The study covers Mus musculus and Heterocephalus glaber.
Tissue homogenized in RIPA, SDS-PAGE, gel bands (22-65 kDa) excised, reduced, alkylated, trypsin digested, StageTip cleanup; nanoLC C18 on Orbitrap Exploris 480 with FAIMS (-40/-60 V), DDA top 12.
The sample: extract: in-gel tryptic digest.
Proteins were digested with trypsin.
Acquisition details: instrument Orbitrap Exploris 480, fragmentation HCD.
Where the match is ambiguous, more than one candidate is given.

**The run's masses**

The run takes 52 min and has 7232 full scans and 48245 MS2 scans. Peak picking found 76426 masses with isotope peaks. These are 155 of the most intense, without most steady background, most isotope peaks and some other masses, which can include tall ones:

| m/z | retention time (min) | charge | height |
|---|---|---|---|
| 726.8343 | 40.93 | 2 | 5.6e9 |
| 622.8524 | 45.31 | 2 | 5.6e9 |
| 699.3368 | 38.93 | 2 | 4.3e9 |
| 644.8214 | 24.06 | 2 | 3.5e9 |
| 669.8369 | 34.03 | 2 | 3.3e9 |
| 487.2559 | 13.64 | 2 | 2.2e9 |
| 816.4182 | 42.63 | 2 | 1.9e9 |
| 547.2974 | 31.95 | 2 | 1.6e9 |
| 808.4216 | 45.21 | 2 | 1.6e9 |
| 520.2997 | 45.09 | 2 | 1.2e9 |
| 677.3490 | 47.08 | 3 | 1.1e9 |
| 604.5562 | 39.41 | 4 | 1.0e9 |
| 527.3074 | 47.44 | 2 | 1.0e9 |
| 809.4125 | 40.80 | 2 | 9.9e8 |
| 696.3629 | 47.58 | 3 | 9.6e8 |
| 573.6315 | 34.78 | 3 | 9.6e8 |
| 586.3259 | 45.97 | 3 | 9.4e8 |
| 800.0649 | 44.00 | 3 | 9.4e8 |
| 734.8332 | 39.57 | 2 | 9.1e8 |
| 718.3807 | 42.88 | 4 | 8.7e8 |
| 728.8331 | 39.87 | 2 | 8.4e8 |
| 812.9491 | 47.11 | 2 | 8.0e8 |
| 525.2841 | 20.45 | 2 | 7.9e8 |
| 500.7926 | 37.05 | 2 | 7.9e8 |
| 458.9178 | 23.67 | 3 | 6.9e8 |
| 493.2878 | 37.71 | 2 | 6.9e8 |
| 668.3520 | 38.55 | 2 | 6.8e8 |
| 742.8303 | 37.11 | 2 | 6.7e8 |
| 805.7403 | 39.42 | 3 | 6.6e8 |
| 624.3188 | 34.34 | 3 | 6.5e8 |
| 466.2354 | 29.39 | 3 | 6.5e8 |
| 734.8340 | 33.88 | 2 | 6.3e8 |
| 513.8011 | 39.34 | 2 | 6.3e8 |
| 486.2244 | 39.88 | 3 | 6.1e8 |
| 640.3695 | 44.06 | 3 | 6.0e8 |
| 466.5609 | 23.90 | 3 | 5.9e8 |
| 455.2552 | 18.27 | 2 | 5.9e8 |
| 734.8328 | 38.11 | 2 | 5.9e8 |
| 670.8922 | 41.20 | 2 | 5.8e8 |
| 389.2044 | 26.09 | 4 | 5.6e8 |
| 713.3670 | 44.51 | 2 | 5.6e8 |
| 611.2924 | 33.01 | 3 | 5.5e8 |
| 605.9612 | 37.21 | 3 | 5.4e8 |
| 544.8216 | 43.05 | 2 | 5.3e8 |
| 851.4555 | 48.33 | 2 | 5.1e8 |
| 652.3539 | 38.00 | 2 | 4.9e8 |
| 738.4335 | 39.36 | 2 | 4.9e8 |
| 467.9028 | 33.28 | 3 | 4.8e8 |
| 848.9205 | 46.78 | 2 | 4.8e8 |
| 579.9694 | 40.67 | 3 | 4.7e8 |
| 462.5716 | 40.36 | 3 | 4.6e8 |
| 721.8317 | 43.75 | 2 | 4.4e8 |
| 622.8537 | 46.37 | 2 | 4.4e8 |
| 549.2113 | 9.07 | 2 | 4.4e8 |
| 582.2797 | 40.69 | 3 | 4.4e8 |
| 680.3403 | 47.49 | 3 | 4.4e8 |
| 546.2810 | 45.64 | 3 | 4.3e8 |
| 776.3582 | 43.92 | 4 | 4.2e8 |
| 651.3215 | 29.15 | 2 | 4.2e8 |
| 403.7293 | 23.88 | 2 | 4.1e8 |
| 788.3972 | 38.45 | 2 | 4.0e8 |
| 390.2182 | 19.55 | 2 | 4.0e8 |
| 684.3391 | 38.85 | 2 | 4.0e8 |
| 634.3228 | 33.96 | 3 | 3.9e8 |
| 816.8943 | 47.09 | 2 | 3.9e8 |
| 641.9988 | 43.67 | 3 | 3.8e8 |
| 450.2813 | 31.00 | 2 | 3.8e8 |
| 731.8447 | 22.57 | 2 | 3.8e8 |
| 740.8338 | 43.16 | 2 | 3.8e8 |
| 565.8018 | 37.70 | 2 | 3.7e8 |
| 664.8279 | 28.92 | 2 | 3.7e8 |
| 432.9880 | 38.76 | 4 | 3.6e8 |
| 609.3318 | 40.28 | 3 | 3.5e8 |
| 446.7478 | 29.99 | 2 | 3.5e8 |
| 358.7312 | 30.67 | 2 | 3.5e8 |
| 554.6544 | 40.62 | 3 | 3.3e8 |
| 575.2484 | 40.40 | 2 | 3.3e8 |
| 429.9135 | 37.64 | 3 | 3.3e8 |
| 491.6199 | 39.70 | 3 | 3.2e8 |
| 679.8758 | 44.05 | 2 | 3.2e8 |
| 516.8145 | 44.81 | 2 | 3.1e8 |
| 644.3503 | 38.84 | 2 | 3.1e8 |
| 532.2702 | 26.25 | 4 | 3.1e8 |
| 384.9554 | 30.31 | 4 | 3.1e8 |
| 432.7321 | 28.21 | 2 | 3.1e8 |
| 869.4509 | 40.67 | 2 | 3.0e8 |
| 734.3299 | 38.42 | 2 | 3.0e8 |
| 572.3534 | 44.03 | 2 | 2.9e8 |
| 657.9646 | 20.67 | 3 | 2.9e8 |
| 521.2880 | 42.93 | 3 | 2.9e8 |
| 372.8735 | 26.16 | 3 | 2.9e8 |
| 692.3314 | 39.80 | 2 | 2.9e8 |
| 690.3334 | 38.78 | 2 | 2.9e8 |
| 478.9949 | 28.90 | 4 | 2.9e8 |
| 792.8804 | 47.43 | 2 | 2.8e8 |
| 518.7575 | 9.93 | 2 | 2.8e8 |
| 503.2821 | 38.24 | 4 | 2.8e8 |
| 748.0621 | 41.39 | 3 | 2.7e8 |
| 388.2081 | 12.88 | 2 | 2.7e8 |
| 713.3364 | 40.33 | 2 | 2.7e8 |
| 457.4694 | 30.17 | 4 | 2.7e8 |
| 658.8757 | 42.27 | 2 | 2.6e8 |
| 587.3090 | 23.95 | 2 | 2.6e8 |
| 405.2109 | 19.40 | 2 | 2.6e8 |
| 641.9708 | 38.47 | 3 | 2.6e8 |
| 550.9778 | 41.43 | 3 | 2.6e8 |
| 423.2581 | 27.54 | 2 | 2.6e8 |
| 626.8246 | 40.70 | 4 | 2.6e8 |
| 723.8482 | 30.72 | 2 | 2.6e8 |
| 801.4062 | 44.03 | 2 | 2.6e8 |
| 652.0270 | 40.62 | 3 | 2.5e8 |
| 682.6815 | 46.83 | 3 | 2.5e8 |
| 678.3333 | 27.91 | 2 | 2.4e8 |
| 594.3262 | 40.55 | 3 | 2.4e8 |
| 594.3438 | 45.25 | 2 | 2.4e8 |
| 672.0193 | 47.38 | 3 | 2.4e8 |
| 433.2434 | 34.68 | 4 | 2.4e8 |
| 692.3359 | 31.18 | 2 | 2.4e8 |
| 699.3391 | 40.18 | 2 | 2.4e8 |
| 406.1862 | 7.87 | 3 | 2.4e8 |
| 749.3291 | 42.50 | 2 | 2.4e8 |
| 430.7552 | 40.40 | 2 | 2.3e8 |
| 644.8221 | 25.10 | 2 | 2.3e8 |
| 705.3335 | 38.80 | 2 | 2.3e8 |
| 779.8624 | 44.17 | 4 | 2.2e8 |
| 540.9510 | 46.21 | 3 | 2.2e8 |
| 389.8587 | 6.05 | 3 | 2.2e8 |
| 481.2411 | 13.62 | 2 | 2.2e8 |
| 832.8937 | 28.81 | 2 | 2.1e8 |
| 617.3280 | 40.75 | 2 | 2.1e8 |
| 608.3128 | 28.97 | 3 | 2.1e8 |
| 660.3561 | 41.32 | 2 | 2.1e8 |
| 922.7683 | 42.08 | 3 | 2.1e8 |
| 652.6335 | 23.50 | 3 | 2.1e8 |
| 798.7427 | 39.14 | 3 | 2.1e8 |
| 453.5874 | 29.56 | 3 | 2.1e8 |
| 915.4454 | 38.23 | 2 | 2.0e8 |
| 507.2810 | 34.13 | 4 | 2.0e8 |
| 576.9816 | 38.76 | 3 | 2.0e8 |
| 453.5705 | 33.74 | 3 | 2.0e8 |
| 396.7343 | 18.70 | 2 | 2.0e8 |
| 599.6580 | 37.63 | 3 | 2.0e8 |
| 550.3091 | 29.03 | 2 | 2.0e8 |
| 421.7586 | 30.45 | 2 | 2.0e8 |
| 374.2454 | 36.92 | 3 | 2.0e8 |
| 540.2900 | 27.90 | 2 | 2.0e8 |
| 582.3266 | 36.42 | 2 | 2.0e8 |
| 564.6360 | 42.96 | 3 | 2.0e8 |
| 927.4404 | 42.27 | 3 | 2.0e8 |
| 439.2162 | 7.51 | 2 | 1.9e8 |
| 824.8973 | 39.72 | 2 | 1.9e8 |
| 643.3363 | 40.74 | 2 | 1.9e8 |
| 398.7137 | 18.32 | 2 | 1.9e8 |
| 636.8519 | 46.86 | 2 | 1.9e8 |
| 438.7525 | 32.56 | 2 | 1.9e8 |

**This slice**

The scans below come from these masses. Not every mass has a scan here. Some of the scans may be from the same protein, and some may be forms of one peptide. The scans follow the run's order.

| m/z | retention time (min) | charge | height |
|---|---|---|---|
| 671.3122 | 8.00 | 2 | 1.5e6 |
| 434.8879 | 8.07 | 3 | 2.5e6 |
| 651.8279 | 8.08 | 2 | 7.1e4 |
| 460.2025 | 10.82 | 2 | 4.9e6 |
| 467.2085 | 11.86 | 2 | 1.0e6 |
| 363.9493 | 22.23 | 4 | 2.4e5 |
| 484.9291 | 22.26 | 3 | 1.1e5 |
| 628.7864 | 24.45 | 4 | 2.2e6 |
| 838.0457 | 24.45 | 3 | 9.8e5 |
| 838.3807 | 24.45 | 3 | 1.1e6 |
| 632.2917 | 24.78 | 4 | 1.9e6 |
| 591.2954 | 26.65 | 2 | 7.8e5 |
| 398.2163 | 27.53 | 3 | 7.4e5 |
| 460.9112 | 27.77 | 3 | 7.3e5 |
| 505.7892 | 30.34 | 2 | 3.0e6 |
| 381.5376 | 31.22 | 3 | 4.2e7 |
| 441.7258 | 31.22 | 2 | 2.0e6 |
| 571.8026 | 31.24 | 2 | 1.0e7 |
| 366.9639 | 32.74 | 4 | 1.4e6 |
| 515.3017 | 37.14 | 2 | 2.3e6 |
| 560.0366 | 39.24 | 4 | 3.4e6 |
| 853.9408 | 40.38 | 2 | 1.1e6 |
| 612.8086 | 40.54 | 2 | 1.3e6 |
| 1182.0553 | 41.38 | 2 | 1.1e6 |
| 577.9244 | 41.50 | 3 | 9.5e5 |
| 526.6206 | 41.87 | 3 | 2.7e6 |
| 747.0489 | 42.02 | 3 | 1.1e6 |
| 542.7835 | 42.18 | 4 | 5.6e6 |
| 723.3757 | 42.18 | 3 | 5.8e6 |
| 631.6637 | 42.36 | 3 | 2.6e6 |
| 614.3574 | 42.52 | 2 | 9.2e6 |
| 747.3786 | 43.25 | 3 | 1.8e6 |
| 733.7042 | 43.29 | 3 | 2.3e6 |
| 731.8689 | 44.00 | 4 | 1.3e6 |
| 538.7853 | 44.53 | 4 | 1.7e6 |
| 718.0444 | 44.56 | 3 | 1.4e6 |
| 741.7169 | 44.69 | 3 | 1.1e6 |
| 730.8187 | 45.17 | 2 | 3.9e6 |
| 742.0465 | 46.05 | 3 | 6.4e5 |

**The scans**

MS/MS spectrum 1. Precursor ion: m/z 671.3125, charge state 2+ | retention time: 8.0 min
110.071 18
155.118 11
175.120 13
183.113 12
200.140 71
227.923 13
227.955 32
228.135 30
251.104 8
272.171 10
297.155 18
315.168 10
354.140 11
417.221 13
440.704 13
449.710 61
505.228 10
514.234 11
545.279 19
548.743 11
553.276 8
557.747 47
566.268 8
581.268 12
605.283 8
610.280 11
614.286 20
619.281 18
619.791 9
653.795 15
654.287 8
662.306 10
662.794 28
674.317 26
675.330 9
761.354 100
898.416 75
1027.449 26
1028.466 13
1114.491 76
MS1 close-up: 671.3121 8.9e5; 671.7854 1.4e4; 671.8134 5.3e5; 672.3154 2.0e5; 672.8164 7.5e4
Annotation:
y1 175.120
y3 417.221
y4 545.279
y5 674.317
y6 761.354
y7 898.416
y7²⁺ 449.710
y8 1027.449
y8²⁺ 514.234
y9 1114.491
y9²⁺ 557.747
y10²⁺ 614.286
b2 228.135
b3 315.168
b5 581.268
y7-H2O²⁺ 440.704
y8-H2O²⁺ 505.228
y9-H2O²⁺ 548.743
y10-H2O²⁺ 605.283
b3-H2O 297.155
a2 200.140
a5 553.276
p-H2O²⁺ 662.306
p-NH3²⁺ 662.794
int. SEH 354.140
H immonium 110.071
Peptide call: NLSEHSEQNQR [confident, 99%]
Protein: Thioredoxin-related transmembrane protein 4 (Tmx4, A0AAX6P068, Heterocephalus glaber)

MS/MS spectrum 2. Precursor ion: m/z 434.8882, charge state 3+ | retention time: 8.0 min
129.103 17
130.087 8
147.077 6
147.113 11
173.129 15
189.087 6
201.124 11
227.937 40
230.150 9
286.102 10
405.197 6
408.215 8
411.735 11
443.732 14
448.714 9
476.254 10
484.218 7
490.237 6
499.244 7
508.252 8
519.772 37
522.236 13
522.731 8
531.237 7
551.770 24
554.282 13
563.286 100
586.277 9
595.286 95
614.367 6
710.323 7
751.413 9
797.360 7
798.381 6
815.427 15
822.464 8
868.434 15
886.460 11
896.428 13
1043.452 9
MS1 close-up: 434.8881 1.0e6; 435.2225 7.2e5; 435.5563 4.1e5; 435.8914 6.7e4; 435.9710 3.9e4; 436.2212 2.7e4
Annotation:
y1 147.113
y6 815.427
y6²⁺ 408.215
y7 886.460
y7²⁺ 443.732
y8²⁺ 508.252
y9²⁺ 551.770
y10²⁺ 595.286
b2 201.124
y1-H2O 129.103
y1-NH3 130.087
y2-CH4SO 230.150
y5-CH4SO 614.367
y7-CH4SO 822.464
y7-CH4SO²⁺ 411.735
y8-CH4SO²⁺ 476.254
y8-H2O²⁺ 499.244
y9-CH4SO²⁺ 519.772
y10-CH4SO²⁺ 563.286
y10-H2O²⁺ 586.277
a2 173.129
Peptide call: ISSEAHREVM[Oxidation]K [confident, 99%]
Protein: Xaa-Pro dipeptidase (PEPD, A0A0P6JU66, Heterocephalus glaber)

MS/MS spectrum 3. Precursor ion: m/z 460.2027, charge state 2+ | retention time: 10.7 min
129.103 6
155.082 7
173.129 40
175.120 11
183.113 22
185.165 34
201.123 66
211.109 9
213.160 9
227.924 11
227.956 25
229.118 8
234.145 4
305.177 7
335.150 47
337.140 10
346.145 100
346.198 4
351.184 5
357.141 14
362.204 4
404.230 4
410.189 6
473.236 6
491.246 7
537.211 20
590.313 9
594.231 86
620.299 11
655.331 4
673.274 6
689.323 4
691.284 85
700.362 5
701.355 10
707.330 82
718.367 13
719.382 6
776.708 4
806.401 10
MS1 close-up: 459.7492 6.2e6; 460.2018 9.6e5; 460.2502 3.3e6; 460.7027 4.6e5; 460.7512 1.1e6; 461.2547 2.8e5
Annotation:
y1 175.120
y2 335.150
y4 537.211
y5 594.231
y6 691.284
y6²⁺ 346.145
b2 229.118
y6-H2O 673.274
y6-H2O²⁺ 337.140
b2-H2O 211.109
a2 201.123
int. PG 155.082
int. PGSD 357.141
Peptide call: EVPGSDC[Carbamidomethyl]R [probable, 90%]
Protein: Fascin (FSCN1, A0A0P6JX94, Heterocephalus glaber)

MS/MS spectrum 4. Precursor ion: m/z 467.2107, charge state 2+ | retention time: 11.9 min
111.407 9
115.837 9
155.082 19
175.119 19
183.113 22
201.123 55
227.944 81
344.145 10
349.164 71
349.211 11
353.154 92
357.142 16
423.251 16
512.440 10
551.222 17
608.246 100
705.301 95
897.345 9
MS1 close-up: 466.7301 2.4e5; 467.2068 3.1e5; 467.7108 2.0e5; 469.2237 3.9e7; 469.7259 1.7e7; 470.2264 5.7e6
Against scan 3, this peptide measures about 14.02 Da heavier. Shared peaks include scan 3's y1. Shifted by that mass, divided by the ion's charge: that scan's y2 to 349.164, y4 to 551.222, y5 to 608.246, y6 to 705.301, y6²⁺ to 353.154.
Annotation:
y1 175.119
y2 349.164
y4 551.222
y5 608.246
y6 705.301
y6²⁺ 353.154
y6-H2O²⁺ 344.145
a2 201.123
int. PG 155.082
int. PGSD 357.142
Peptide call: EVPGSDC[Propionamide]R [probable, 90%]
Protein: Fascin (FSCN1, A0A0P6JX94, Heterocephalus glaber)

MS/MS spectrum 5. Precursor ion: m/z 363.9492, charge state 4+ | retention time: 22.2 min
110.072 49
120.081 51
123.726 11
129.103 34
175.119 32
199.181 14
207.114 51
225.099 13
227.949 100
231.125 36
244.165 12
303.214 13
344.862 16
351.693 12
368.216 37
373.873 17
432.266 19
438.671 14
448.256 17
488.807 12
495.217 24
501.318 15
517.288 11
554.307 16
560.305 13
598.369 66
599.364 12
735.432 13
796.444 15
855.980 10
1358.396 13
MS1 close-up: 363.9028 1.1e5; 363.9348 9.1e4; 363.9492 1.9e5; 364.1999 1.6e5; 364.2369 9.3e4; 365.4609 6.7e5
Annotation:
y1 175.119
y2 303.214
y6 796.444
y7²⁺ 448.256
y8³⁺ 344.862
y9²⁺ 560.305
y9³⁺ 373.873
a2 207.114
H immonium 110.072
F immonium 120.081
Peptide call: SFVSHVIENHKR [confident, 98%]
Protein: Cytochrome P450 2J2-like (LOC101719021, A0AAX6QBW8, Heterocephalus glaber)

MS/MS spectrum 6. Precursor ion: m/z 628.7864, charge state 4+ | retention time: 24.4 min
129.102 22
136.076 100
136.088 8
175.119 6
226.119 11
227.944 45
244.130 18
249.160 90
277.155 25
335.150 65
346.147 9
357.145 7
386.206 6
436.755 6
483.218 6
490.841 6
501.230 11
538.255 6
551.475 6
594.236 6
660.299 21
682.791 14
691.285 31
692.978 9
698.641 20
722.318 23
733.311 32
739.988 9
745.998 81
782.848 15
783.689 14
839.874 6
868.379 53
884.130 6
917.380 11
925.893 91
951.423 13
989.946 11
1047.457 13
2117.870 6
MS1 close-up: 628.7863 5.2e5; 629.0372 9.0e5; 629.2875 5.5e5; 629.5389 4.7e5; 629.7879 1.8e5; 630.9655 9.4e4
Compared with scan 3, the neutral mass is about 1592.73 Da heavier. The peaks in common include that scan's y1, y2, y5, y6 and y6²⁺.
Annotation:
y1 175.119
y2 335.150
y5 594.236
y6 691.285
y6²⁺ 346.147
y9²⁺ 538.255
y11²⁺ 682.791
y12²⁺ 733.311
y13²⁺ 782.848
y14²⁺ 839.874
y15²⁺ 868.379
y16²⁺ 925.893
y17²⁺ 989.946
y17³⁺ 660.299
y18²⁺ 1047.457
y18³⁺ 698.641
y19³⁺ 722.318
y20³⁺ 745.998
y21³⁺ 783.689
b2 277.155
y16-NH3²⁺ 917.380
a2 249.160
int. DK 244.130
int. PGSD 357.145
int. AADK 386.206
Y immonium 136.076
Peptide call: YLAADKDGNVTC[Carbamidomethyl]EREVPGSDC[Carbamidomethyl]R [confident, 99%]
Protein: Fascin (FSCN1, A0A0P6JX94, Heterocephalus glaber)

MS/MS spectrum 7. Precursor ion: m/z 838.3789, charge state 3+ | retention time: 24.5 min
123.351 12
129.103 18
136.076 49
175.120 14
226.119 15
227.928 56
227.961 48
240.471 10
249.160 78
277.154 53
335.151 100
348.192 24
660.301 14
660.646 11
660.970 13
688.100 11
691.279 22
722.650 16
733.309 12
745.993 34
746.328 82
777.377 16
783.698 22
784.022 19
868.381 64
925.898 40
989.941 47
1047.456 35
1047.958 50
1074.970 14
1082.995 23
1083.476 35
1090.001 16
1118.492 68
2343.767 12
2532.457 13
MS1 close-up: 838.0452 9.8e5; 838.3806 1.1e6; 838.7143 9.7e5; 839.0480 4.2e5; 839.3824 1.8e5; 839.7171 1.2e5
Annotation:
y1 175.120
y2 335.151
y6 691.279
y12²⁺ 733.309
y15²⁺ 868.381
y16²⁺ 925.898
y17²⁺ 989.941
y18²⁺ 1047.456
y20²⁺ 1118.492
y20³⁺ 745.993
b2 277.154
b3 348.192
b7 777.377
a2 249.160
Y immonium 136.076
y20³⁺ M+1 746.328
y18²⁺ M+1 1047.958
Peptide call: YLAADKDGNVTC[Carbamidomethyl]EREVPGSDC[Carbamidomethyl]R with an M+1 precursor [probable, 90%]
Protein: Fascin (FSCN1, A0A0P6JX94, Heterocephalus glaber)

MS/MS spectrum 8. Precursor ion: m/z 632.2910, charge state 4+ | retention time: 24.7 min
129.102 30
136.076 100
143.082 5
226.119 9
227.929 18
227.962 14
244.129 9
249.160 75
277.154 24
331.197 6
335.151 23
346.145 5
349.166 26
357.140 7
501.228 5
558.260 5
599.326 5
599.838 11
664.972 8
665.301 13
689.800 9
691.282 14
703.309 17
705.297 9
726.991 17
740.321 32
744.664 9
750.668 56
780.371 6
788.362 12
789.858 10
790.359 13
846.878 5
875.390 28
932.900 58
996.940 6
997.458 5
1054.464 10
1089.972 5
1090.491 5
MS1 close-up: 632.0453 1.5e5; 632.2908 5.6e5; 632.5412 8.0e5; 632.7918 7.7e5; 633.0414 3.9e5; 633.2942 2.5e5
Annotation:
y2 335.151
y6 691.282
y6²⁺ 346.145
y7 790.359
y11²⁺ 689.800
y12²⁺ 740.321
y13²⁺ 789.858
y14²⁺ 846.878
y15²⁺ 875.390
y16²⁺ 932.900
y17²⁺ 996.940
y17³⁺ 664.972
y18²⁺ 1054.464
y18³⁺ 703.309
y19²⁺ 1089.972
y19³⁺ 726.991
y20³⁺ 750.668
y21³⁺ 788.362
b2 277.154
a2 249.160
int. AA 143.082
int. DK 244.129
int. PGSD 357.140
Y immonium 136.076
y17³⁺ M+1 665.301
Peptide call: YLAADKDGNVTC[Carbamidomethyl]ER[Methyl]EVPGSDC[Carbamidomethyl]R [possible, 40%] or YLAADKDGNVTC[Carbamidomethyl]E[Methyl]REVPGSDC[Carbamidomethyl]R [unlikely, 25%] or YLAADKDGNVTC[Carbamidomethyl]ERE[Methyl]VPGSDC[Carbamidomethyl]R [unlikely, 25%]
These differ only in where the modification sits.
Protein: Fascin (FSCN1, A0A0P6JX94, Heterocephalus glaber)

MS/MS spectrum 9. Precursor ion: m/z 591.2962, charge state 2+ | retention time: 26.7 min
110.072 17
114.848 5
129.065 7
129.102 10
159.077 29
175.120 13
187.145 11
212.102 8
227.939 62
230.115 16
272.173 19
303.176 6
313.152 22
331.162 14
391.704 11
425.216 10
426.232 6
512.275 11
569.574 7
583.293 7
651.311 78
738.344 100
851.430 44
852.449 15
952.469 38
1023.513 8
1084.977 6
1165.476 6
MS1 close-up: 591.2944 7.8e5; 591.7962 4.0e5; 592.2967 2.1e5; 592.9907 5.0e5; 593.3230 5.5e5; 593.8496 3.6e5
Annotation:
y1 175.120
y3 425.216
y5 651.311
y6 738.344
y7 851.430
y8 952.469
y9 1023.513
b2 159.077
b3 230.115
b4 331.162
b3-H2O 212.102
b4-H2O 313.152
b5-H2O 426.232
int. GA 129.065
Peptide call: TGATLSPESYR [confident, 99%]
Protein: Cytochrome P450 2J2-like (LOC101719021, A0AAX6QBW8, Heterocephalus glaber)

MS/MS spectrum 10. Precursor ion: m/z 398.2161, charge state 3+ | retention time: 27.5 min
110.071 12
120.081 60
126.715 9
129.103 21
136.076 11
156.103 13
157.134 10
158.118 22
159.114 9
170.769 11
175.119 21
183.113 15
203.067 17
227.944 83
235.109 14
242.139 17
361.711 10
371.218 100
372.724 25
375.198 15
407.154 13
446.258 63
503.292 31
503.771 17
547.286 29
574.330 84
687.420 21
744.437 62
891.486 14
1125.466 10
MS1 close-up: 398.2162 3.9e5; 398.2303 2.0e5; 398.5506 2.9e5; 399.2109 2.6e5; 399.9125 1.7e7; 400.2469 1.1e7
Annotation:
y1 175.119
y3 375.198
y4 503.292
y5 574.330
y6 687.420
y7 744.437
y7²⁺ 372.724
y8²⁺ 446.258
y9²⁺ 503.771
y10²⁺ 547.286
a2 159.114
int. SD 203.067
int. SDFG 407.154
F immonium 120.081
Peptide call: VSDFGLAKAER [confident, 99%]
Protein: Megakaryocyte-associated tyrosine-protein kinase (Matk, P41242, Mus musculus)

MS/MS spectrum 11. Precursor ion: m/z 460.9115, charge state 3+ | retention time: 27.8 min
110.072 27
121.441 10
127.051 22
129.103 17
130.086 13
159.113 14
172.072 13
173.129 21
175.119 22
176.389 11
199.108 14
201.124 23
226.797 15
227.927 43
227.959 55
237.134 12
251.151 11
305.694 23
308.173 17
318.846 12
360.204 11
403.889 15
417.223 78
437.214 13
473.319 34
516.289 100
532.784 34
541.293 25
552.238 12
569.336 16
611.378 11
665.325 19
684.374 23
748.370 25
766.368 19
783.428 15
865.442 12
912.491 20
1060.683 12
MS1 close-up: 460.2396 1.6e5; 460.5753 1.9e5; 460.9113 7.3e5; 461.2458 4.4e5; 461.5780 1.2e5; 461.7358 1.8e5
Annotation:
y1 175.119
y3 360.204
y4 417.223
y5 516.289
b2 237.134
b3 308.173
b4 437.214
b6 665.325
b7 766.368
b8 865.442
b7-H2O 748.370
H immonium 110.072
Peptide call: VHAEIDTVVGQGR [confident, 99%]
Protein: Cytochrome P450 2J2-like (LOC101719021, A0AAX6QBW8, Heterocephalus glaber)

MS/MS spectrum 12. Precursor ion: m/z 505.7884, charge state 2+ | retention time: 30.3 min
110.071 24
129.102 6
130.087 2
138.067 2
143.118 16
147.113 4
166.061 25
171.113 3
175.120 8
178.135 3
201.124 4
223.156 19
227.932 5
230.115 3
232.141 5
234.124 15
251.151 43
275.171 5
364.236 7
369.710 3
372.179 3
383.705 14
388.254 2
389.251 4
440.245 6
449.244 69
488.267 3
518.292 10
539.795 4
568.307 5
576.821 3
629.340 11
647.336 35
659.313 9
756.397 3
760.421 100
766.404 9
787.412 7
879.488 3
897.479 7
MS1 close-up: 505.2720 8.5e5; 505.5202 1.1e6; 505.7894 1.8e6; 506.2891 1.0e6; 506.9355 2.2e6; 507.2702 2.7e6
Annotation:
y1 175.120
y3 389.251
y4 518.292
y5 647.336
y6 760.421
y7 897.479
y7²⁺ 449.244
b2 251.151
b3 364.236
a2 223.156
int. LEE 372.179
H immonium 110.071
Peptide call: IHLEELTR [confident, 99%]
Protein: Xaa-Pro dipeptidase (PEPD, A0A0P6JU66, Heterocephalus glaber)

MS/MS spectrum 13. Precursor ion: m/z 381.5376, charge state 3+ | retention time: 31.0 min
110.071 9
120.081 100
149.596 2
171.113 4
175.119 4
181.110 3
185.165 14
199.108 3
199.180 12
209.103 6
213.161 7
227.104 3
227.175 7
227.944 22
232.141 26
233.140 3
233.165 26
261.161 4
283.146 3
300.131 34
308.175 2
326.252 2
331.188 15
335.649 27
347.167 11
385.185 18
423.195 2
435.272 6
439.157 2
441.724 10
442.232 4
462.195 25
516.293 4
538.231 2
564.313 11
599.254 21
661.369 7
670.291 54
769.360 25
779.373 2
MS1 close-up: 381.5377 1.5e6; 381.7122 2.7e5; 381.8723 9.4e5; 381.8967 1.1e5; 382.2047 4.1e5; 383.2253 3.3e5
Annotation:
y1 175.119
y2 232.141
y3 347.167
y4 462.195
y5 599.254
y5²⁺ 300.131
y6 670.291
y6²⁺ 335.649
y7 769.360
y7²⁺ 385.185
y8²⁺ 441.724
b2 261.161
a2 233.165
int. VA 171.113
int. AH-CO 181.110
int. IV-CO 185.165
int. LI-CO 199.180
int. AH 209.103
int. IV 213.161
int. LI 227.175
int. AHDD 439.157
H immonium 110.071
F immonium 120.081
Peptide call: FLIVAHDDGR [confident, 99%]
Protein: Fascin (FSCN1, A0A0P6JX94, Heterocephalus glaber)

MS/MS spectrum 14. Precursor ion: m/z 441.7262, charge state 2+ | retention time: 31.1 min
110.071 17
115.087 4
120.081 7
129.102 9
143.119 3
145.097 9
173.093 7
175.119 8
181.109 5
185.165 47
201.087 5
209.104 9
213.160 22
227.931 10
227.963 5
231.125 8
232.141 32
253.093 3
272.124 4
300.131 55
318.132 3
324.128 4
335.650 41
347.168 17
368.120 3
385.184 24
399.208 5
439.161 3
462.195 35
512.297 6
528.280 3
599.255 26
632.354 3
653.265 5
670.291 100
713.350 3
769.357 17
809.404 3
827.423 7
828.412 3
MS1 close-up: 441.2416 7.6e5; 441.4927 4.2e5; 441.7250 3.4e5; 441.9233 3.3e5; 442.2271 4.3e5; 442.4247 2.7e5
Compared with scan 13, the neutral mass is about 260.15 Da lighter. The two peak together, so the shorter may have broken off the longer in the ion source. Shared peaks include scan 13's y3, y4, y5, y5²⁺, y6, y6²⁺, y7 and y7²⁺.
Annotation:
y1 175.119
y2 232.141
y3 347.168
y4 462.195
y5 599.255
y5²⁺ 300.131
y6 670.291
y6²⁺ 335.650
y7 769.357
y7²⁺ 385.184
b2 213.160
y6-NH3 653.265
a2 185.165
int. AH-CO 181.109
int. AH 209.104
int. HD 253.093
int. HDD 368.120
int. AHDD 439.161
H immonium 110.071
Peptide call: IVAHDDGR [confident, 99%]
Protein: Fascin (FSCN1, A0A0P6JX94, Heterocephalus glaber)

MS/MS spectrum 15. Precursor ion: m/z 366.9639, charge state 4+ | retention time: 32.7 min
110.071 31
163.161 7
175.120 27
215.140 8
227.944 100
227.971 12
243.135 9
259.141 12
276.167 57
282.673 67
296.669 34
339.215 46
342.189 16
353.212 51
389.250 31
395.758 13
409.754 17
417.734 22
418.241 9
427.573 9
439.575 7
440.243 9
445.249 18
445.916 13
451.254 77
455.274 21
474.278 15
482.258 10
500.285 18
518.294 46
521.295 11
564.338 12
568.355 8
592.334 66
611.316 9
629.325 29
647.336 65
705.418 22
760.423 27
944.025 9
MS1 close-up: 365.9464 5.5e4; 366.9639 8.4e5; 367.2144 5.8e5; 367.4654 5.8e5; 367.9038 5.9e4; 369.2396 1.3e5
Against scan 12, the neutral mass is about 454.26 Da heavier. Recurring here: scan 12's y1, y3, y4, y5 and y6. Shifted by that mass: that scan's b2 to 705.418 (b6 here).
Annotation:
y1 175.120
y2 276.167
y3 389.250
y4 518.294
y5 647.336
y6 760.423
y10³⁺ 427.573
y11³⁺ 451.254
b4 455.274
b5 568.355
b6 705.418
b6²⁺ 353.212
b7²⁺ 409.754
b8²⁺ 474.278
y2-NH3 259.141
y4-H2O 500.285
y5-H2O 629.325
y7-H2O²⁺ 440.243
int. LT 215.140
int. LE 243.135
int. ANR 342.189
int. NRIH 521.295
H immonium 110.071
Peptide call: LANRIHLEELTR [confident, 99%]
Protein: Xaa-Pro dipeptidase (PEPD, A0A0P6JU66, Heterocephalus glaber)

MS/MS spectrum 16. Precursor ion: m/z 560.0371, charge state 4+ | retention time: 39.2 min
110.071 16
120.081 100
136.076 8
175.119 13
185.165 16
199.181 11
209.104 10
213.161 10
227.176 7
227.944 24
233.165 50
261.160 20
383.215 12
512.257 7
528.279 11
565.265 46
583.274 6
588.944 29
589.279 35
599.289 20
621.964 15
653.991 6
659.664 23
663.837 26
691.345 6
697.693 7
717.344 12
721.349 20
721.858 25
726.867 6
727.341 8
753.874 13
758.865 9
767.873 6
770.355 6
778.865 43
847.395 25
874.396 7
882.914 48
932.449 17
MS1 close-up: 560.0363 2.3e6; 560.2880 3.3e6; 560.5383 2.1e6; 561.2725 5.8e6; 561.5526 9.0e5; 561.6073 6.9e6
Compared with scan 13, the neutral mass is about 1094.53 Da heavier. Shared peaks include scan 13's b2 and y1. Shifted by that mass, divided by the ion's charge: that scan's y5²⁺ to 847.395 (y14²⁺ here), y6²⁺ to 882.914 (y15²⁺ here), y7²⁺ to 932.449 (y16²⁺ here).
Annotation:
y1 175.119
y3 383.215
y4 512.257
y5 599.289
y11²⁺ 663.837
y12²⁺ 721.349
y13²⁺ 778.865
y14²⁺ 847.395
y14³⁺ 565.265
y15²⁺ 882.914
y15³⁺ 588.944
y16²⁺ 932.449
y16³⁺ 621.964
y17³⁺ 659.664
b2 261.160
y13-NH3²⁺ 770.355
y15-NH3²⁺ 874.396
a2 233.165
int. IV-CO 185.165
int. LI-CO 199.181
int. AH 209.104
int. IV 213.161
int. LI 227.176
H immonium 110.071
F immonium 120.081
y15³⁺ M+1 589.279
Peptide call: FLIVAHDDGRWSLQSEAHR [confident, 99%]
Protein: Fascin (FSCN1, A0A0P6JX94, Heterocephalus glaber)

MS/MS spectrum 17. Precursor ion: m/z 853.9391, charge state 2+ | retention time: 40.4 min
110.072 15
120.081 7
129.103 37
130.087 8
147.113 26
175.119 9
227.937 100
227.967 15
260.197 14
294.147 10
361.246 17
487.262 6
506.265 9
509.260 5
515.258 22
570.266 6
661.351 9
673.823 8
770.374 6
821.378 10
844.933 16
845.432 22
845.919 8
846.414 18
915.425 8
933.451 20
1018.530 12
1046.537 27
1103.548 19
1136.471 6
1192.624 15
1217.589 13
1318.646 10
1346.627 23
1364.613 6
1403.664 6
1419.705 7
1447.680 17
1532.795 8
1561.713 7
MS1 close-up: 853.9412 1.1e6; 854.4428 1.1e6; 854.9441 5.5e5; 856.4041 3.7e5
Annotation:
y1 147.113
y2 260.197
y3 361.246
y6 661.351
y11 1192.624
b5 515.258
b8 846.414
b9 933.451
b10 1046.537
b11 1103.548
b12 1217.589
b13 1346.627
b13²⁺ 673.823
b14 1447.680
y1-H2O 129.103
y1-NH3 130.087
b9-H2O 915.425
a5 487.262
a10 1018.530
a13 1318.646
p-H2O²⁺ 844.933
p-NH3²⁺ 845.432
F immonium 120.081
Peptide call: [Acetyl]-ASSARPSFSLGNETLK [confident, 99%]
Protein: Xaa-Pro dipeptidase (PEPD, A0A0P6JU66, Heterocephalus glaber)

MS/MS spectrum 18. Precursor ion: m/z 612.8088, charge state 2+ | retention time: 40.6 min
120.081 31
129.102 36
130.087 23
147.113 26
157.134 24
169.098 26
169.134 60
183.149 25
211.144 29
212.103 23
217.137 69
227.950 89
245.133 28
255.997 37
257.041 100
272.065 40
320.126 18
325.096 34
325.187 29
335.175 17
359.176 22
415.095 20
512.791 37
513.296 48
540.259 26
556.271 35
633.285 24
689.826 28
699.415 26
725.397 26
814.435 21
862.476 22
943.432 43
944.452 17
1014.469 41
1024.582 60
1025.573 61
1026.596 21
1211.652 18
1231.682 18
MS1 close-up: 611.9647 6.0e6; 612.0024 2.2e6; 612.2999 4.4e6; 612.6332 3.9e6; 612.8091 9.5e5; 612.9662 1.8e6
Annotation:
y1 147.113
y3 335.175
y8 943.432
y9 1014.469
y10²⁺ 556.271
b2 211.144
y1-H2O 129.102
y1-NH3 130.087
a2 183.149
Peptide call: LPASYATWMGK [confident, 99%]
Protein: Xaa-Pro dipeptidase (PEPD, A0A0P6JU66, Heterocephalus glaber)

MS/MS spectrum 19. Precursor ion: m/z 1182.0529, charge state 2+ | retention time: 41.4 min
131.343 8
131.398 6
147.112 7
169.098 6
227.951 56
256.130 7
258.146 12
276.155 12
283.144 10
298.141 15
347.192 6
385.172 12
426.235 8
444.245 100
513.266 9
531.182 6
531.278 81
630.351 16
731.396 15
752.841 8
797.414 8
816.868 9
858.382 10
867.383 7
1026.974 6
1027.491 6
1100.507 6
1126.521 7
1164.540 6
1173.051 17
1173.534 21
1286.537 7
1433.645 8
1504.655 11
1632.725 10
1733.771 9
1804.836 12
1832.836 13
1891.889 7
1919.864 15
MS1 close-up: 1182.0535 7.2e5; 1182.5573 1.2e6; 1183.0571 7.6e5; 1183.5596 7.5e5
Annotation:
y1 147.112
y2 276.155
y3 347.192
y4 444.245
y5 531.278
y6 630.351
y7 731.396
y14²⁺ 797.414
y19²⁺ 1026.974
y20²⁺ 1100.507
b10 1126.521
b11 1286.537
b13 1504.655
b13²⁺ 752.841
b14 1632.725
b14²⁺ 816.868
b15 1733.771
b15²⁺ 867.383
b16 1832.836
b17 1919.864
y2-H2O 258.146
y4-H2O 426.235
y5-H2O 513.266
b15-H2O²⁺ 858.382
a2 283.144
a16 1804.836
p-H2O²⁺ 1173.051
p-NH3²⁺ 1173.534
int. PA 169.098
int. SPA 256.130
int. PAE 298.141
int. SPAE 385.172
Peptide call: YFGGTEDRLSC[Carbamidomethyl]FAQTVSPAEK [confident, 99%]
Protein: Fascin (FSCN1, A0A0P6JX94, Heterocephalus glaber)

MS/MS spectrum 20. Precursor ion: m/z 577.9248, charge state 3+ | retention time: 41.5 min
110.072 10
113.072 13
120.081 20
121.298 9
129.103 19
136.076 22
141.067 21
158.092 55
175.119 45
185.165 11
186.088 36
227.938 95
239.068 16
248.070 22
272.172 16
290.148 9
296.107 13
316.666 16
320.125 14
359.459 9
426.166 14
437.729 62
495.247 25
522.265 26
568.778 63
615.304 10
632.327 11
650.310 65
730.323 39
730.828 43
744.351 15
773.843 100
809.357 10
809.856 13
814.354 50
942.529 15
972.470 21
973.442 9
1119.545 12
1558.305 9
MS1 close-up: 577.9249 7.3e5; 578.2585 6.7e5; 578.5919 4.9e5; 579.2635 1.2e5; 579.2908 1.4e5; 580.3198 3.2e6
Annotation:
y1 175.119
y2 290.148
y4 632.327
y4²⁺ 316.666
y6²⁺ 437.729
y7²⁺ 495.247
y8²⁺ 568.778
y9²⁺ 650.310
y10²⁺ 730.323
y11²⁺ 773.843
y12²⁺ 809.357
b2 186.088
y4-NH3 615.304
y5-NH3 744.351
a2 158.092
int. SC[Carbamidomethyl] 248.070
int. YFD 426.166
F immonium 120.081
Y immonium 136.076
y10²⁺ M+1 730.828
y12²⁺ M+1 809.856
Peptide call: NASC[Carbamidomethyl]YFDIEWRDR [confident, 99%]
Protein: Fascin (FSCN1, A0A0P6JX94, Heterocephalus glaber)

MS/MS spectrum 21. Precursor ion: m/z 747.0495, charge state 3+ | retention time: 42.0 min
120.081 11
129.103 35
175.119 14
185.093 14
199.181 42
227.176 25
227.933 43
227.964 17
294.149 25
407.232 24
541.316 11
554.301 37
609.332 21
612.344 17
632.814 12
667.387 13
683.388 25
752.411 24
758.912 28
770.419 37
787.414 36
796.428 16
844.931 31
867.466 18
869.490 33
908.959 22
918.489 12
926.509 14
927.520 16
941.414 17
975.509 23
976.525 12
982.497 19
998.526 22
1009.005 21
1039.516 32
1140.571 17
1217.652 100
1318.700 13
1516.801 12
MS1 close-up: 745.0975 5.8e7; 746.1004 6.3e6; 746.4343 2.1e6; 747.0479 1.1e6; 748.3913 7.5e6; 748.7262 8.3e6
Annotation:
y2 294.149
y3 407.232
y4 554.301
y5 667.387
y6 796.428
y7 867.466
y8 982.497
y9 1039.516
y10 1140.571
b5 541.316
b6 612.344
b7 683.388
b8 770.419
b9 869.490
b10 998.526
y1-H2O 129.103
b8-H2O 752.411
F immonium 120.081
Peptide call: KNGQLAASVETTGDAELFLM[Oxidation]K [confident, 99%]
Protein: Fascin (FSCN1, A0A0P6JX94, Heterocephalus glaber)

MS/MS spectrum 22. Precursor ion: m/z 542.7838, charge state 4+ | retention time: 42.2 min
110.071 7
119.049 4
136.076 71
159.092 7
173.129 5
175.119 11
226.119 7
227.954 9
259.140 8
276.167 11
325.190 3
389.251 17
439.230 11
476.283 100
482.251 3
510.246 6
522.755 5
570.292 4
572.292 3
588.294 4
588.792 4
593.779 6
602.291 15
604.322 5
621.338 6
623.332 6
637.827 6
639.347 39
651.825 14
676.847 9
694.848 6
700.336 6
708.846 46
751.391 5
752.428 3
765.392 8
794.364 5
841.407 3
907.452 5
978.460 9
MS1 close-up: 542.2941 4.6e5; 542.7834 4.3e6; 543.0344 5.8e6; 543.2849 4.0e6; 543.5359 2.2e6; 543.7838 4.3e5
Annotation:
y1 175.119
y2 276.167
y3 389.251
y4 476.283
y5 639.347
y6 752.428
b4 510.246
b5 623.332
b7 841.407
b8 978.460
b10²⁺ 602.291
b11²⁺ 651.825
b12²⁺ 708.846
b13²⁺ 765.392
y2-NH3 259.140
y5-H2O 621.338
b10-NH3²⁺ 593.779
b12-NH3²⁺ 700.336
a4 482.251
int. PQ 226.119
int. PQV 325.190
int. PQVN 439.230
H immonium 110.071
Y immonium 136.076
W immonium 159.092
Peptide call: WSVHIAM[Oxidation]HPQVNIYSLTR [confident, 99%]
Protein: Fascin (FSCN1, A0A0P6JX94, Heterocephalus glaber)

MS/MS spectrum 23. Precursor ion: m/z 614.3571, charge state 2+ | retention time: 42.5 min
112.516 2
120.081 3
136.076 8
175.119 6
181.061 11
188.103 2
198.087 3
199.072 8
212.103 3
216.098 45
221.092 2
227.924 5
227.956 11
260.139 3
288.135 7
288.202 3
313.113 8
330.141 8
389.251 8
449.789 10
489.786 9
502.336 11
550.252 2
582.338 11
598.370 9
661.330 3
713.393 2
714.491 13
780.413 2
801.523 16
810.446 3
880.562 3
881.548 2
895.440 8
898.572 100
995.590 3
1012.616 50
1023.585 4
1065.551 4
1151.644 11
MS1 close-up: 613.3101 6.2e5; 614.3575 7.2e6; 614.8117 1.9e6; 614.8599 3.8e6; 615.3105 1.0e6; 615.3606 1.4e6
Annotation:
y1 175.119
y2 288.202
y3 389.251
y4 502.336
y6 714.491
y7 801.523
y8 898.572
y8²⁺ 449.789
y9 1012.616
b2 216.098
b3 330.141
y8-H2O 880.562
y8-NH3 881.548
y9-NH3 995.590
b2-H2O 198.087
b2-NH3 199.072
b3-NH3 313.113
a2 188.103
int. NP 212.103
Peptide call: SQNPSVLLTLR [confident, 99%]
Protein: Xaa-Pro dipeptidase (PEPD, A0A0P6JU66, Heterocephalus glaber)

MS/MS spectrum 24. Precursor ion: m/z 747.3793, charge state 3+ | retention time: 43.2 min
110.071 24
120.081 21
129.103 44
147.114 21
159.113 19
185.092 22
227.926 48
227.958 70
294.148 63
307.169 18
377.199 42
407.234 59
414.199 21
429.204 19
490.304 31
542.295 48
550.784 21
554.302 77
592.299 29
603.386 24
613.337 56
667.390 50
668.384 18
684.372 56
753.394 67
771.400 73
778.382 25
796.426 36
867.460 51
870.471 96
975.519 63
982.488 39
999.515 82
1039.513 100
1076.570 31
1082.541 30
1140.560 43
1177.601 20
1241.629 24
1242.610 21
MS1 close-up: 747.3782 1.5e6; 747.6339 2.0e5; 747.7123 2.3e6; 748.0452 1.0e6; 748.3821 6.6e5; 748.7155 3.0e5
Against scan 21, the neutral mass is about 0.99 Da heavier. The peaks in common include that scan's y3, y4, y5, y6, y7, y8, y9 and y10. Shifted by that mass: scan 21's b5 to 542.295, b6 to 613.337, b7 to 684.372, b8 to 771.400, b9 to 870.471.
Annotation:
y1 147.114
y2 294.148
y3 407.234
y4 554.302
y5 667.390
y6 796.426
y7 867.460
y8 982.488
y9 1039.513
y10 1140.560
y11 1241.629
b4 429.204
b5 542.295
b6 613.337
b6²⁺ 307.169
b7 684.372
b8 771.400
b9 870.471
b10 999.515
b11²⁺ 550.784
y1-H2O 129.103
y4-CH4SO 490.304
y5-CH4SO 603.386
y9-CH4SO 975.519
y10-CH4SO 1076.570
b8-H2O 753.394
b8-H2O²⁺ 377.199
b11-H2O 1082.541
b12-H2O²⁺ 592.299
int. N[Deamidated]GQL 414.199
F immonium 120.081
Peptide call: KN[Deamidated]GQLAASVETTGDAELFLM[Oxidation]K [probable, 85%] or KNGQ[Deamidated]LAASVETTGDAELFLM[Oxidation]K [unlikely, 10%]
These differ only in where the modification sits.
Protein: Fascin (FSCN1, A0A0P6JX94, Heterocephalus glaber)

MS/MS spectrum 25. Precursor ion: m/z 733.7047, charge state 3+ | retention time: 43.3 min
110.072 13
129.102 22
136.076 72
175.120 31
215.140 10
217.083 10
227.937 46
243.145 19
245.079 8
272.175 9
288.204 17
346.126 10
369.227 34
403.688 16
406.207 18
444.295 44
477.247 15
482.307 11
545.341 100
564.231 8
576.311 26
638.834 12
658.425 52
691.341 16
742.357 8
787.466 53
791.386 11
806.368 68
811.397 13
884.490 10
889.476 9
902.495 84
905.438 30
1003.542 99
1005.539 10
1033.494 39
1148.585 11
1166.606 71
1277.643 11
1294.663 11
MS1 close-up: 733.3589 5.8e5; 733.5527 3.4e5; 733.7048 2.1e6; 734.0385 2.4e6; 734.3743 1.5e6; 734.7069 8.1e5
Annotation:
y1 175.120
y2 288.204
y4 444.295
y5 545.341
y6 658.425
y7 787.466
y8 902.495
y9 1003.542
y10 1166.606
y11 1294.663
b2 243.145
b3 406.207
b4 477.247
b5 576.311
b6 691.341
b7 806.368
b7²⁺ 403.688
b8 905.438
b9 1033.494
y8-H2O 884.490
y10-H2O 1148.585
y11-NH3 1277.643
y11-H2O²⁺ 638.834
int. IT 215.140
int. TD 217.083
int. DE 245.079
int. TDE 346.126
Y immonium 136.076
Peptide call: NKYAVDDVQYTDEITGVLR [confident, 99%]
Protein: Xaa-Pro dipeptidase (PEPD, A0A0P6JU66, Heterocephalus glaber)

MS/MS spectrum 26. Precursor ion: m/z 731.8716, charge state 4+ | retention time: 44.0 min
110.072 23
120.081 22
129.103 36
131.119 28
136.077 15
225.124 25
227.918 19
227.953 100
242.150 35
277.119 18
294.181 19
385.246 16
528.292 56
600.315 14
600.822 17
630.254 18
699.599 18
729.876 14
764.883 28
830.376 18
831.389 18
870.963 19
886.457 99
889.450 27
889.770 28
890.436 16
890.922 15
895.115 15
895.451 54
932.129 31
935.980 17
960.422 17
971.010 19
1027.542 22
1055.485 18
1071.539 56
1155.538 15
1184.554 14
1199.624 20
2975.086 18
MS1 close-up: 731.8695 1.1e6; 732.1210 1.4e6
Annotation:
y2 294.181
y4 528.292
y7 886.457
y9 1071.539
y10 1199.624
y10²⁺ 600.315
y13²⁺ 764.883
y15²⁺ 870.963
y17²⁺ 971.010
y18²⁺ 1027.542
y23³⁺ 895.115
b2 242.150
b10 1184.554
y1-H2O 129.103
b2-NH3 225.124
H immonium 110.072
F immonium 120.081
Y immonium 136.077
y10²⁺ M+1 600.822
Peptide call: IQEEAYHLAEVIAEEKGQPFNPHFK [probable, 90%]
Protein: Cytochrome P450 2J2-like (LOC101719021, A0AAX6QBW8, Heterocephalus glaber)

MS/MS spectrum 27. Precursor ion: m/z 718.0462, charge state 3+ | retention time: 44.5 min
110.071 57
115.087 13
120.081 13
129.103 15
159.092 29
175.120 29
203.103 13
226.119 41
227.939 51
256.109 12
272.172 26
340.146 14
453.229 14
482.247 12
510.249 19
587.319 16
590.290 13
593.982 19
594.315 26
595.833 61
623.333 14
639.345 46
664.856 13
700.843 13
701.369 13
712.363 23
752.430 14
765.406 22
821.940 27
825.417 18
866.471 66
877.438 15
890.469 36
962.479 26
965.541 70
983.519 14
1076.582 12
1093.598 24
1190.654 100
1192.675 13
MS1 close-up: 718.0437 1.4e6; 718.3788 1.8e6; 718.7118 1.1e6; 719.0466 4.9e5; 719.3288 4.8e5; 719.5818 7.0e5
Relative to scan 22, this peptide measures about 15.99 Da lighter. Recurring here: that scan's b4, b5, y1, y5 and y6. Moved by the same mass, divided by the ion's charge: scan 22's b7 to 825.417, b8 to 962.479, b12²⁺ to 700.843.
Annotation:
y1 175.120
y5 639.345
y6 752.430
y7 866.471
y8 965.541
y9 1093.598
y10 1190.654
y10²⁺ 595.833
y13²⁺ 765.406
y14²⁺ 821.940
y15²⁺ 890.469
y15³⁺ 593.982
y17²⁺ 983.519
b4 510.249
b5 623.333
b7 825.417
b8 962.479
b12²⁺ 700.843
y9-NH3 1076.582
y10-NH3²⁺ 587.319
b2-H2O 256.109
p-NH3³⁺ 712.363
int. PQ 226.119
int. AMH 340.146
int. HIAM 453.229
H immonium 110.071
W immonium 159.092
y15³⁺ M+1 594.315
Peptide call: WSVHIAMHPQVNIYSLTR [confident, 99%]
Protein: Fascin (FSCN1, A0A0P6JX94, Heterocephalus glaber)

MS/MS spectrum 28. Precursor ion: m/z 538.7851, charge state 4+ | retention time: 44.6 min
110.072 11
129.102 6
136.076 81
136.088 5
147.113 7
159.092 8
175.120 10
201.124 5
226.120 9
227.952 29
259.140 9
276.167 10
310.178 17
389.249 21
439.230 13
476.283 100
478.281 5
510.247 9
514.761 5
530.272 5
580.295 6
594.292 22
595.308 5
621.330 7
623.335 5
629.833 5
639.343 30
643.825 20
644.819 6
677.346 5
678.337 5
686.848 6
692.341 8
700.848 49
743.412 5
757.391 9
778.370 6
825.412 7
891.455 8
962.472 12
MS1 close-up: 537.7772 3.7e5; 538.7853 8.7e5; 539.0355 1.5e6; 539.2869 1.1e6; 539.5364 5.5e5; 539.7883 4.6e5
Same neutral mass as scan 27, at another charge and at about the same time. The peaks in common include that scan's b4, b5, b7, b8, b12²⁺, y1 and y5.
Annotation:
y1 175.120
y2 276.167
y3 389.249
y4 476.283
y5 639.343
b4 510.247
b5 623.335
b7 825.412
b8 962.472
b9²⁺ 530.272
b10²⁺ 594.292
b11²⁺ 643.825
b12²⁺ 700.848
b13²⁺ 757.391
y2-NH3 259.140
y5-H2O 621.330
b12-NH3²⁺ 692.341
int. SL 201.124
int. PQ 226.120
int. PQVN 439.230
H immonium 110.072
Y immonium 136.076
W immonium 159.092
Peptide call: WSVHIAMHPQVNIYSLTR [confident, 99%]
Protein: Fascin (FSCN1, A0A0P6JX94, Heterocephalus glaber)

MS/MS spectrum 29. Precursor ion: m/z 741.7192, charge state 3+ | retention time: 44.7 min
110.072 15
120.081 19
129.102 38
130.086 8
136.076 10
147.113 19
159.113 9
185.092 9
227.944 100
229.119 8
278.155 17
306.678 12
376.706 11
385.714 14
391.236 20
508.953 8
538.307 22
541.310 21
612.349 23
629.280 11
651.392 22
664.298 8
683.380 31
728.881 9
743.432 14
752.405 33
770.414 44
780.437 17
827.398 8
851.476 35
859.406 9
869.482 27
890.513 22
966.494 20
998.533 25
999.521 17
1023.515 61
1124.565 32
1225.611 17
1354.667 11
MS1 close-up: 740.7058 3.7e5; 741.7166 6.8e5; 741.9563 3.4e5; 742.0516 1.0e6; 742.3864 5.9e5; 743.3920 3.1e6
Relative to scan 21, this peptide measures about 15.99 Da lighter. The peaks in common include scan 21's b5, b6, b7, b8, b9 and b10. Moved by the same mass: scan 21's y2 to 278.155, y3 to 391.236, y4 to 538.307, y5 to 651.392, y6 to 780.437.
Annotation:
y1 147.113
y2 278.155
y3 391.236
y4 538.307
y5 651.392
y6 780.437
y7 851.476
y8 966.494
y9 1023.515
y10 1124.565
y11 1225.611
y12 1354.667
b5 541.310
b6 612.349
b6²⁺ 306.678
b7 683.380
b8 770.414
b8²⁺ 385.714
b9 869.482
b10 998.533
y1-H2O 129.102
y1-NH3 130.086
b8-H2O 752.405
b8-H2O²⁺ 376.706
int. VE 229.119
F immonium 120.081
Peptide call: KNGQLAASVETTGDAELFLMK [confident, 99%]
Protein: Fascin (FSCN1, A0A0P6JX94, Heterocephalus glaber)

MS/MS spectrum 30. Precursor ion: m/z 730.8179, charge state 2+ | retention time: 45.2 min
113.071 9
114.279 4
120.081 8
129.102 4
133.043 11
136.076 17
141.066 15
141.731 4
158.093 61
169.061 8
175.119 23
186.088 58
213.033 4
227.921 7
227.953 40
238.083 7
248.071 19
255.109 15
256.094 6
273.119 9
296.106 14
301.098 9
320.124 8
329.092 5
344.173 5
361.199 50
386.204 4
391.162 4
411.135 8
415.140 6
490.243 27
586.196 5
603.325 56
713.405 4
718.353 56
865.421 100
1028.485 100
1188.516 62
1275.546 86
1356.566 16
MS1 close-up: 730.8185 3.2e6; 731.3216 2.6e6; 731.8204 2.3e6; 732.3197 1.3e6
Relative to scan 20, the neutral mass is about 271.13 Da lighter. The peaks in common include that scan's b2 and y1. Shifted by that mass: scan 20's y4 to 361.199 (y2 here).
Annotation:
y1 175.119
y2 361.199
y3 490.243
y4 603.325
y5 718.353
y6 865.421
y7 1028.485
y8 1188.516
y9 1275.546
b2 186.088
b3 273.119
y2-NH3 344.173
b2-NH3 169.061
b3-H2O 255.109
b3-NH3 256.094
b4-H2O 415.140
a2 158.093
int. SC[Carbamidomethyl] 248.071
int. SC[Carbamidomethyl]Y 411.135
int. C[Carbamidomethyl]YFD 586.196
F immonium 120.081
C(cam) immonium 133.043
Y immonium 136.076
Peptide call: NASC[Carbamidomethyl]YFDIEWR [confident, 99%]
Protein: Fascin (FSCN1, A0A0P6JX94, Heterocephalus glaber)

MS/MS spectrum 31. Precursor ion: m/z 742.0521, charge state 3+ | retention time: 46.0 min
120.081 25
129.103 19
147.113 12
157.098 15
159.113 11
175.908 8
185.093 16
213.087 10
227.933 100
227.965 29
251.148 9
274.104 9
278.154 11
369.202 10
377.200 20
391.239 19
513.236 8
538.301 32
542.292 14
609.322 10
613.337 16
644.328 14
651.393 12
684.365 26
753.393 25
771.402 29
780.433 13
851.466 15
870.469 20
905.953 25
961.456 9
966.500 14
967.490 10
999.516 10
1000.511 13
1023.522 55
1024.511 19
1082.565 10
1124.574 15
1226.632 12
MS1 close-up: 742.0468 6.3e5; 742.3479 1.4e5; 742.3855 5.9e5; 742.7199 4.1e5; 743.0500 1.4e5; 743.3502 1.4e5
Against scan 29, the neutral mass is about 1.00 Da heavier. Recurring here: that scan's y3, y4, y5, y6, y7, y8, y9 and y10. Moved by the same mass: that scan's b6 to 613.337, b7 to 684.365, b8 to 771.402, b9 to 870.469, b10 to 999.516.
Annotation:
y1 147.113
y2 278.154
y3 391.239
y4 538.301
y5 651.393
y6 780.433
y7 851.466
y8 966.500
y9 1023.522
y10 1124.574
b5 542.292
b6 613.337
b7 684.365
b8 771.402
b9 870.469
b10 999.516
y1-H2O 129.103
b8-H2O 753.393
b8-H2O²⁺ 377.200
b11-H2O 1082.565
int. TGD 274.104
F immonium 120.081
b10 M+1 1000.511
Peptide call: KN[Deamidated]GQLAASVETTGDAELFLMK [probable, 85%]
Protein: Fascin (FSCN1, A0A0P6JX94, Heterocephalus glaber)

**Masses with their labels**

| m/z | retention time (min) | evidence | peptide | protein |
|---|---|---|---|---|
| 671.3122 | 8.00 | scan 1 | NLSEHSEQNQR | Tmx4 |
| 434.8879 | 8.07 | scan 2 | ISSEAHREVM[Oxidation]K | PEPD |
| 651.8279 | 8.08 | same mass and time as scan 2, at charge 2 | ISSEAHREVM[Oxidation]K | PEPD |
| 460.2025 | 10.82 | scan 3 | EVPGSDC[Carbamidomethyl]R | FSCN1 |
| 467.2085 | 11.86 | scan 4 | EVPGSDC[Propionamide]R | FSCN1 |
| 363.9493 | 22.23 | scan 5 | SFVSHVIENHKR | Cytochrome P450 2J2-like (A0AAX6QBW8) |
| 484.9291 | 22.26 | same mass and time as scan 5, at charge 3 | SFVSHVIENHKR | Cytochrome P450 2J2-like (A0AAX6QBW8) |
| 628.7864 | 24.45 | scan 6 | YLAADKDGNVTC[Carbamidomethyl]EREVPGSDC[Carbamidomethyl]R | FSCN1 |
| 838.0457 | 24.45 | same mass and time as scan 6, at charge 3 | YLAADKDGNVTC[Carbamidomethyl]EREVPGSDC[Carbamidomethyl]R | FSCN1 |
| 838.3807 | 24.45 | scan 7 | YLAADKDGNVTC[Carbamidomethyl]EREVPGSDC[Carbamidomethyl]R with an M+1 precursor | FSCN1 |
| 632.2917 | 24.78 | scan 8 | YLAADKDGNVTC[Carbamidomethyl]ER[Methyl]EVPGSDC[Carbamidomethyl]R (site uncertain) | FSCN1 |
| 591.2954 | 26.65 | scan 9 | TGATLSPESYR | Cytochrome P450 2J2-like (A0AAX6QBW8) |
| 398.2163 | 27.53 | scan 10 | VSDFGLAKAER | Matk |
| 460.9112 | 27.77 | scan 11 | VHAEIDTVVGQGR | Cytochrome P450 2J2-like (A0AAX6QBW8) |
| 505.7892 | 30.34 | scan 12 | IHLEELTR | PEPD |
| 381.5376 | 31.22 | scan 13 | FLIVAHDDGR | FSCN1 |
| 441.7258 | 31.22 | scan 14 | IVAHDDGR | FSCN1 |
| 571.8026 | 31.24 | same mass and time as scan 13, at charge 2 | FLIVAHDDGR | FSCN1 |
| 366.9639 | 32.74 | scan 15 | LANRIHLEELTR | PEPD |
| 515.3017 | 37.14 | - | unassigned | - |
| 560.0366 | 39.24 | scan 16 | FLIVAHDDGRWSLQSEAHR | FSCN1 |
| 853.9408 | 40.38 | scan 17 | [Acetyl]-ASSARPSFSLGNETLK | PEPD |
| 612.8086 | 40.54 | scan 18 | LPASYATWMGK | PEPD |
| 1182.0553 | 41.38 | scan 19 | YFGGTEDRLSC[Carbamidomethyl]FAQTVSPAEK | FSCN1 |
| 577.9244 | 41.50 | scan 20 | NASC[Carbamidomethyl]YFDIEWRDR | FSCN1 |
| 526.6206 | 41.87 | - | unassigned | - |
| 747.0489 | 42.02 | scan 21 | KNGQLAASVETTGDAELFLM[Oxidation]K | FSCN1 |
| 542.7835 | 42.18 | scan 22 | WSVHIAM[Oxidation]HPQVNIYSLTR | FSCN1 |
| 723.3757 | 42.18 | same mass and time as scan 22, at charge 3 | WSVHIAM[Oxidation]HPQVNIYSLTR | FSCN1 |
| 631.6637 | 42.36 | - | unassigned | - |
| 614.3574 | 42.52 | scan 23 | SQNPSVLLTLR | PEPD |
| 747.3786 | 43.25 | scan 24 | KN[Deamidated]GQLAASVETTGDAELFLM[Oxidation]K (site uncertain) | FSCN1 |
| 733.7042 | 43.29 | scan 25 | NKYAVDDVQYTDEITGVLR | PEPD |
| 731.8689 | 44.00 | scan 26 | IQEEAYHLAEVIAEEKGQPFNPHFK | Cytochrome P450 2J2-like (A0AAX6QBW8) |
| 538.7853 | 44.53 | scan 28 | WSVHIAMHPQVNIYSLTR | FSCN1 |
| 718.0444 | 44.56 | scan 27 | WSVHIAMHPQVNIYSLTR | FSCN1 |
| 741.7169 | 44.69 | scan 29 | KNGQLAASVETTGDAELFLMK | FSCN1 |
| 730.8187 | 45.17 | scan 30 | NASC[Carbamidomethyl]YFDIEWR | FSCN1 |
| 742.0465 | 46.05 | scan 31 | KN[Deamidated]GQLAASVETTGDAELFLMK | FSCN1 |

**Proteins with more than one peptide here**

- Scans 2, 12, 15, 17, 18, 23 and 25: 7 peptides of Xaa-Pro dipeptidase (PEPD, A0A0P6JU66, Heterocephalus glaber). These scans cover residues 2-17, 100-110, 119-148, 201-211 and 332-343 of its 493 residues.
- Scans 3, 4, 6, 7, 8, 13, 14, 16, 19, 20, 21, 22, 24, 27, 28, 29, 30 and 31: 10 peptides of Fascin (FSCN1, A0A0P6JX94, Heterocephalus glaber). These scans cover residues 69-109, 111-149, 331-343 and 359-379 of its 493 residues.
- Scans 5, 9, 11 and 26: 4 peptides of Cytochrome P450 2J2-like (LOC101719021, A0AAX6QBW8, Heterocephalus glaber). These scans cover residues 159-183, 256-267, 337-349 and 485-495 of its 502 residues.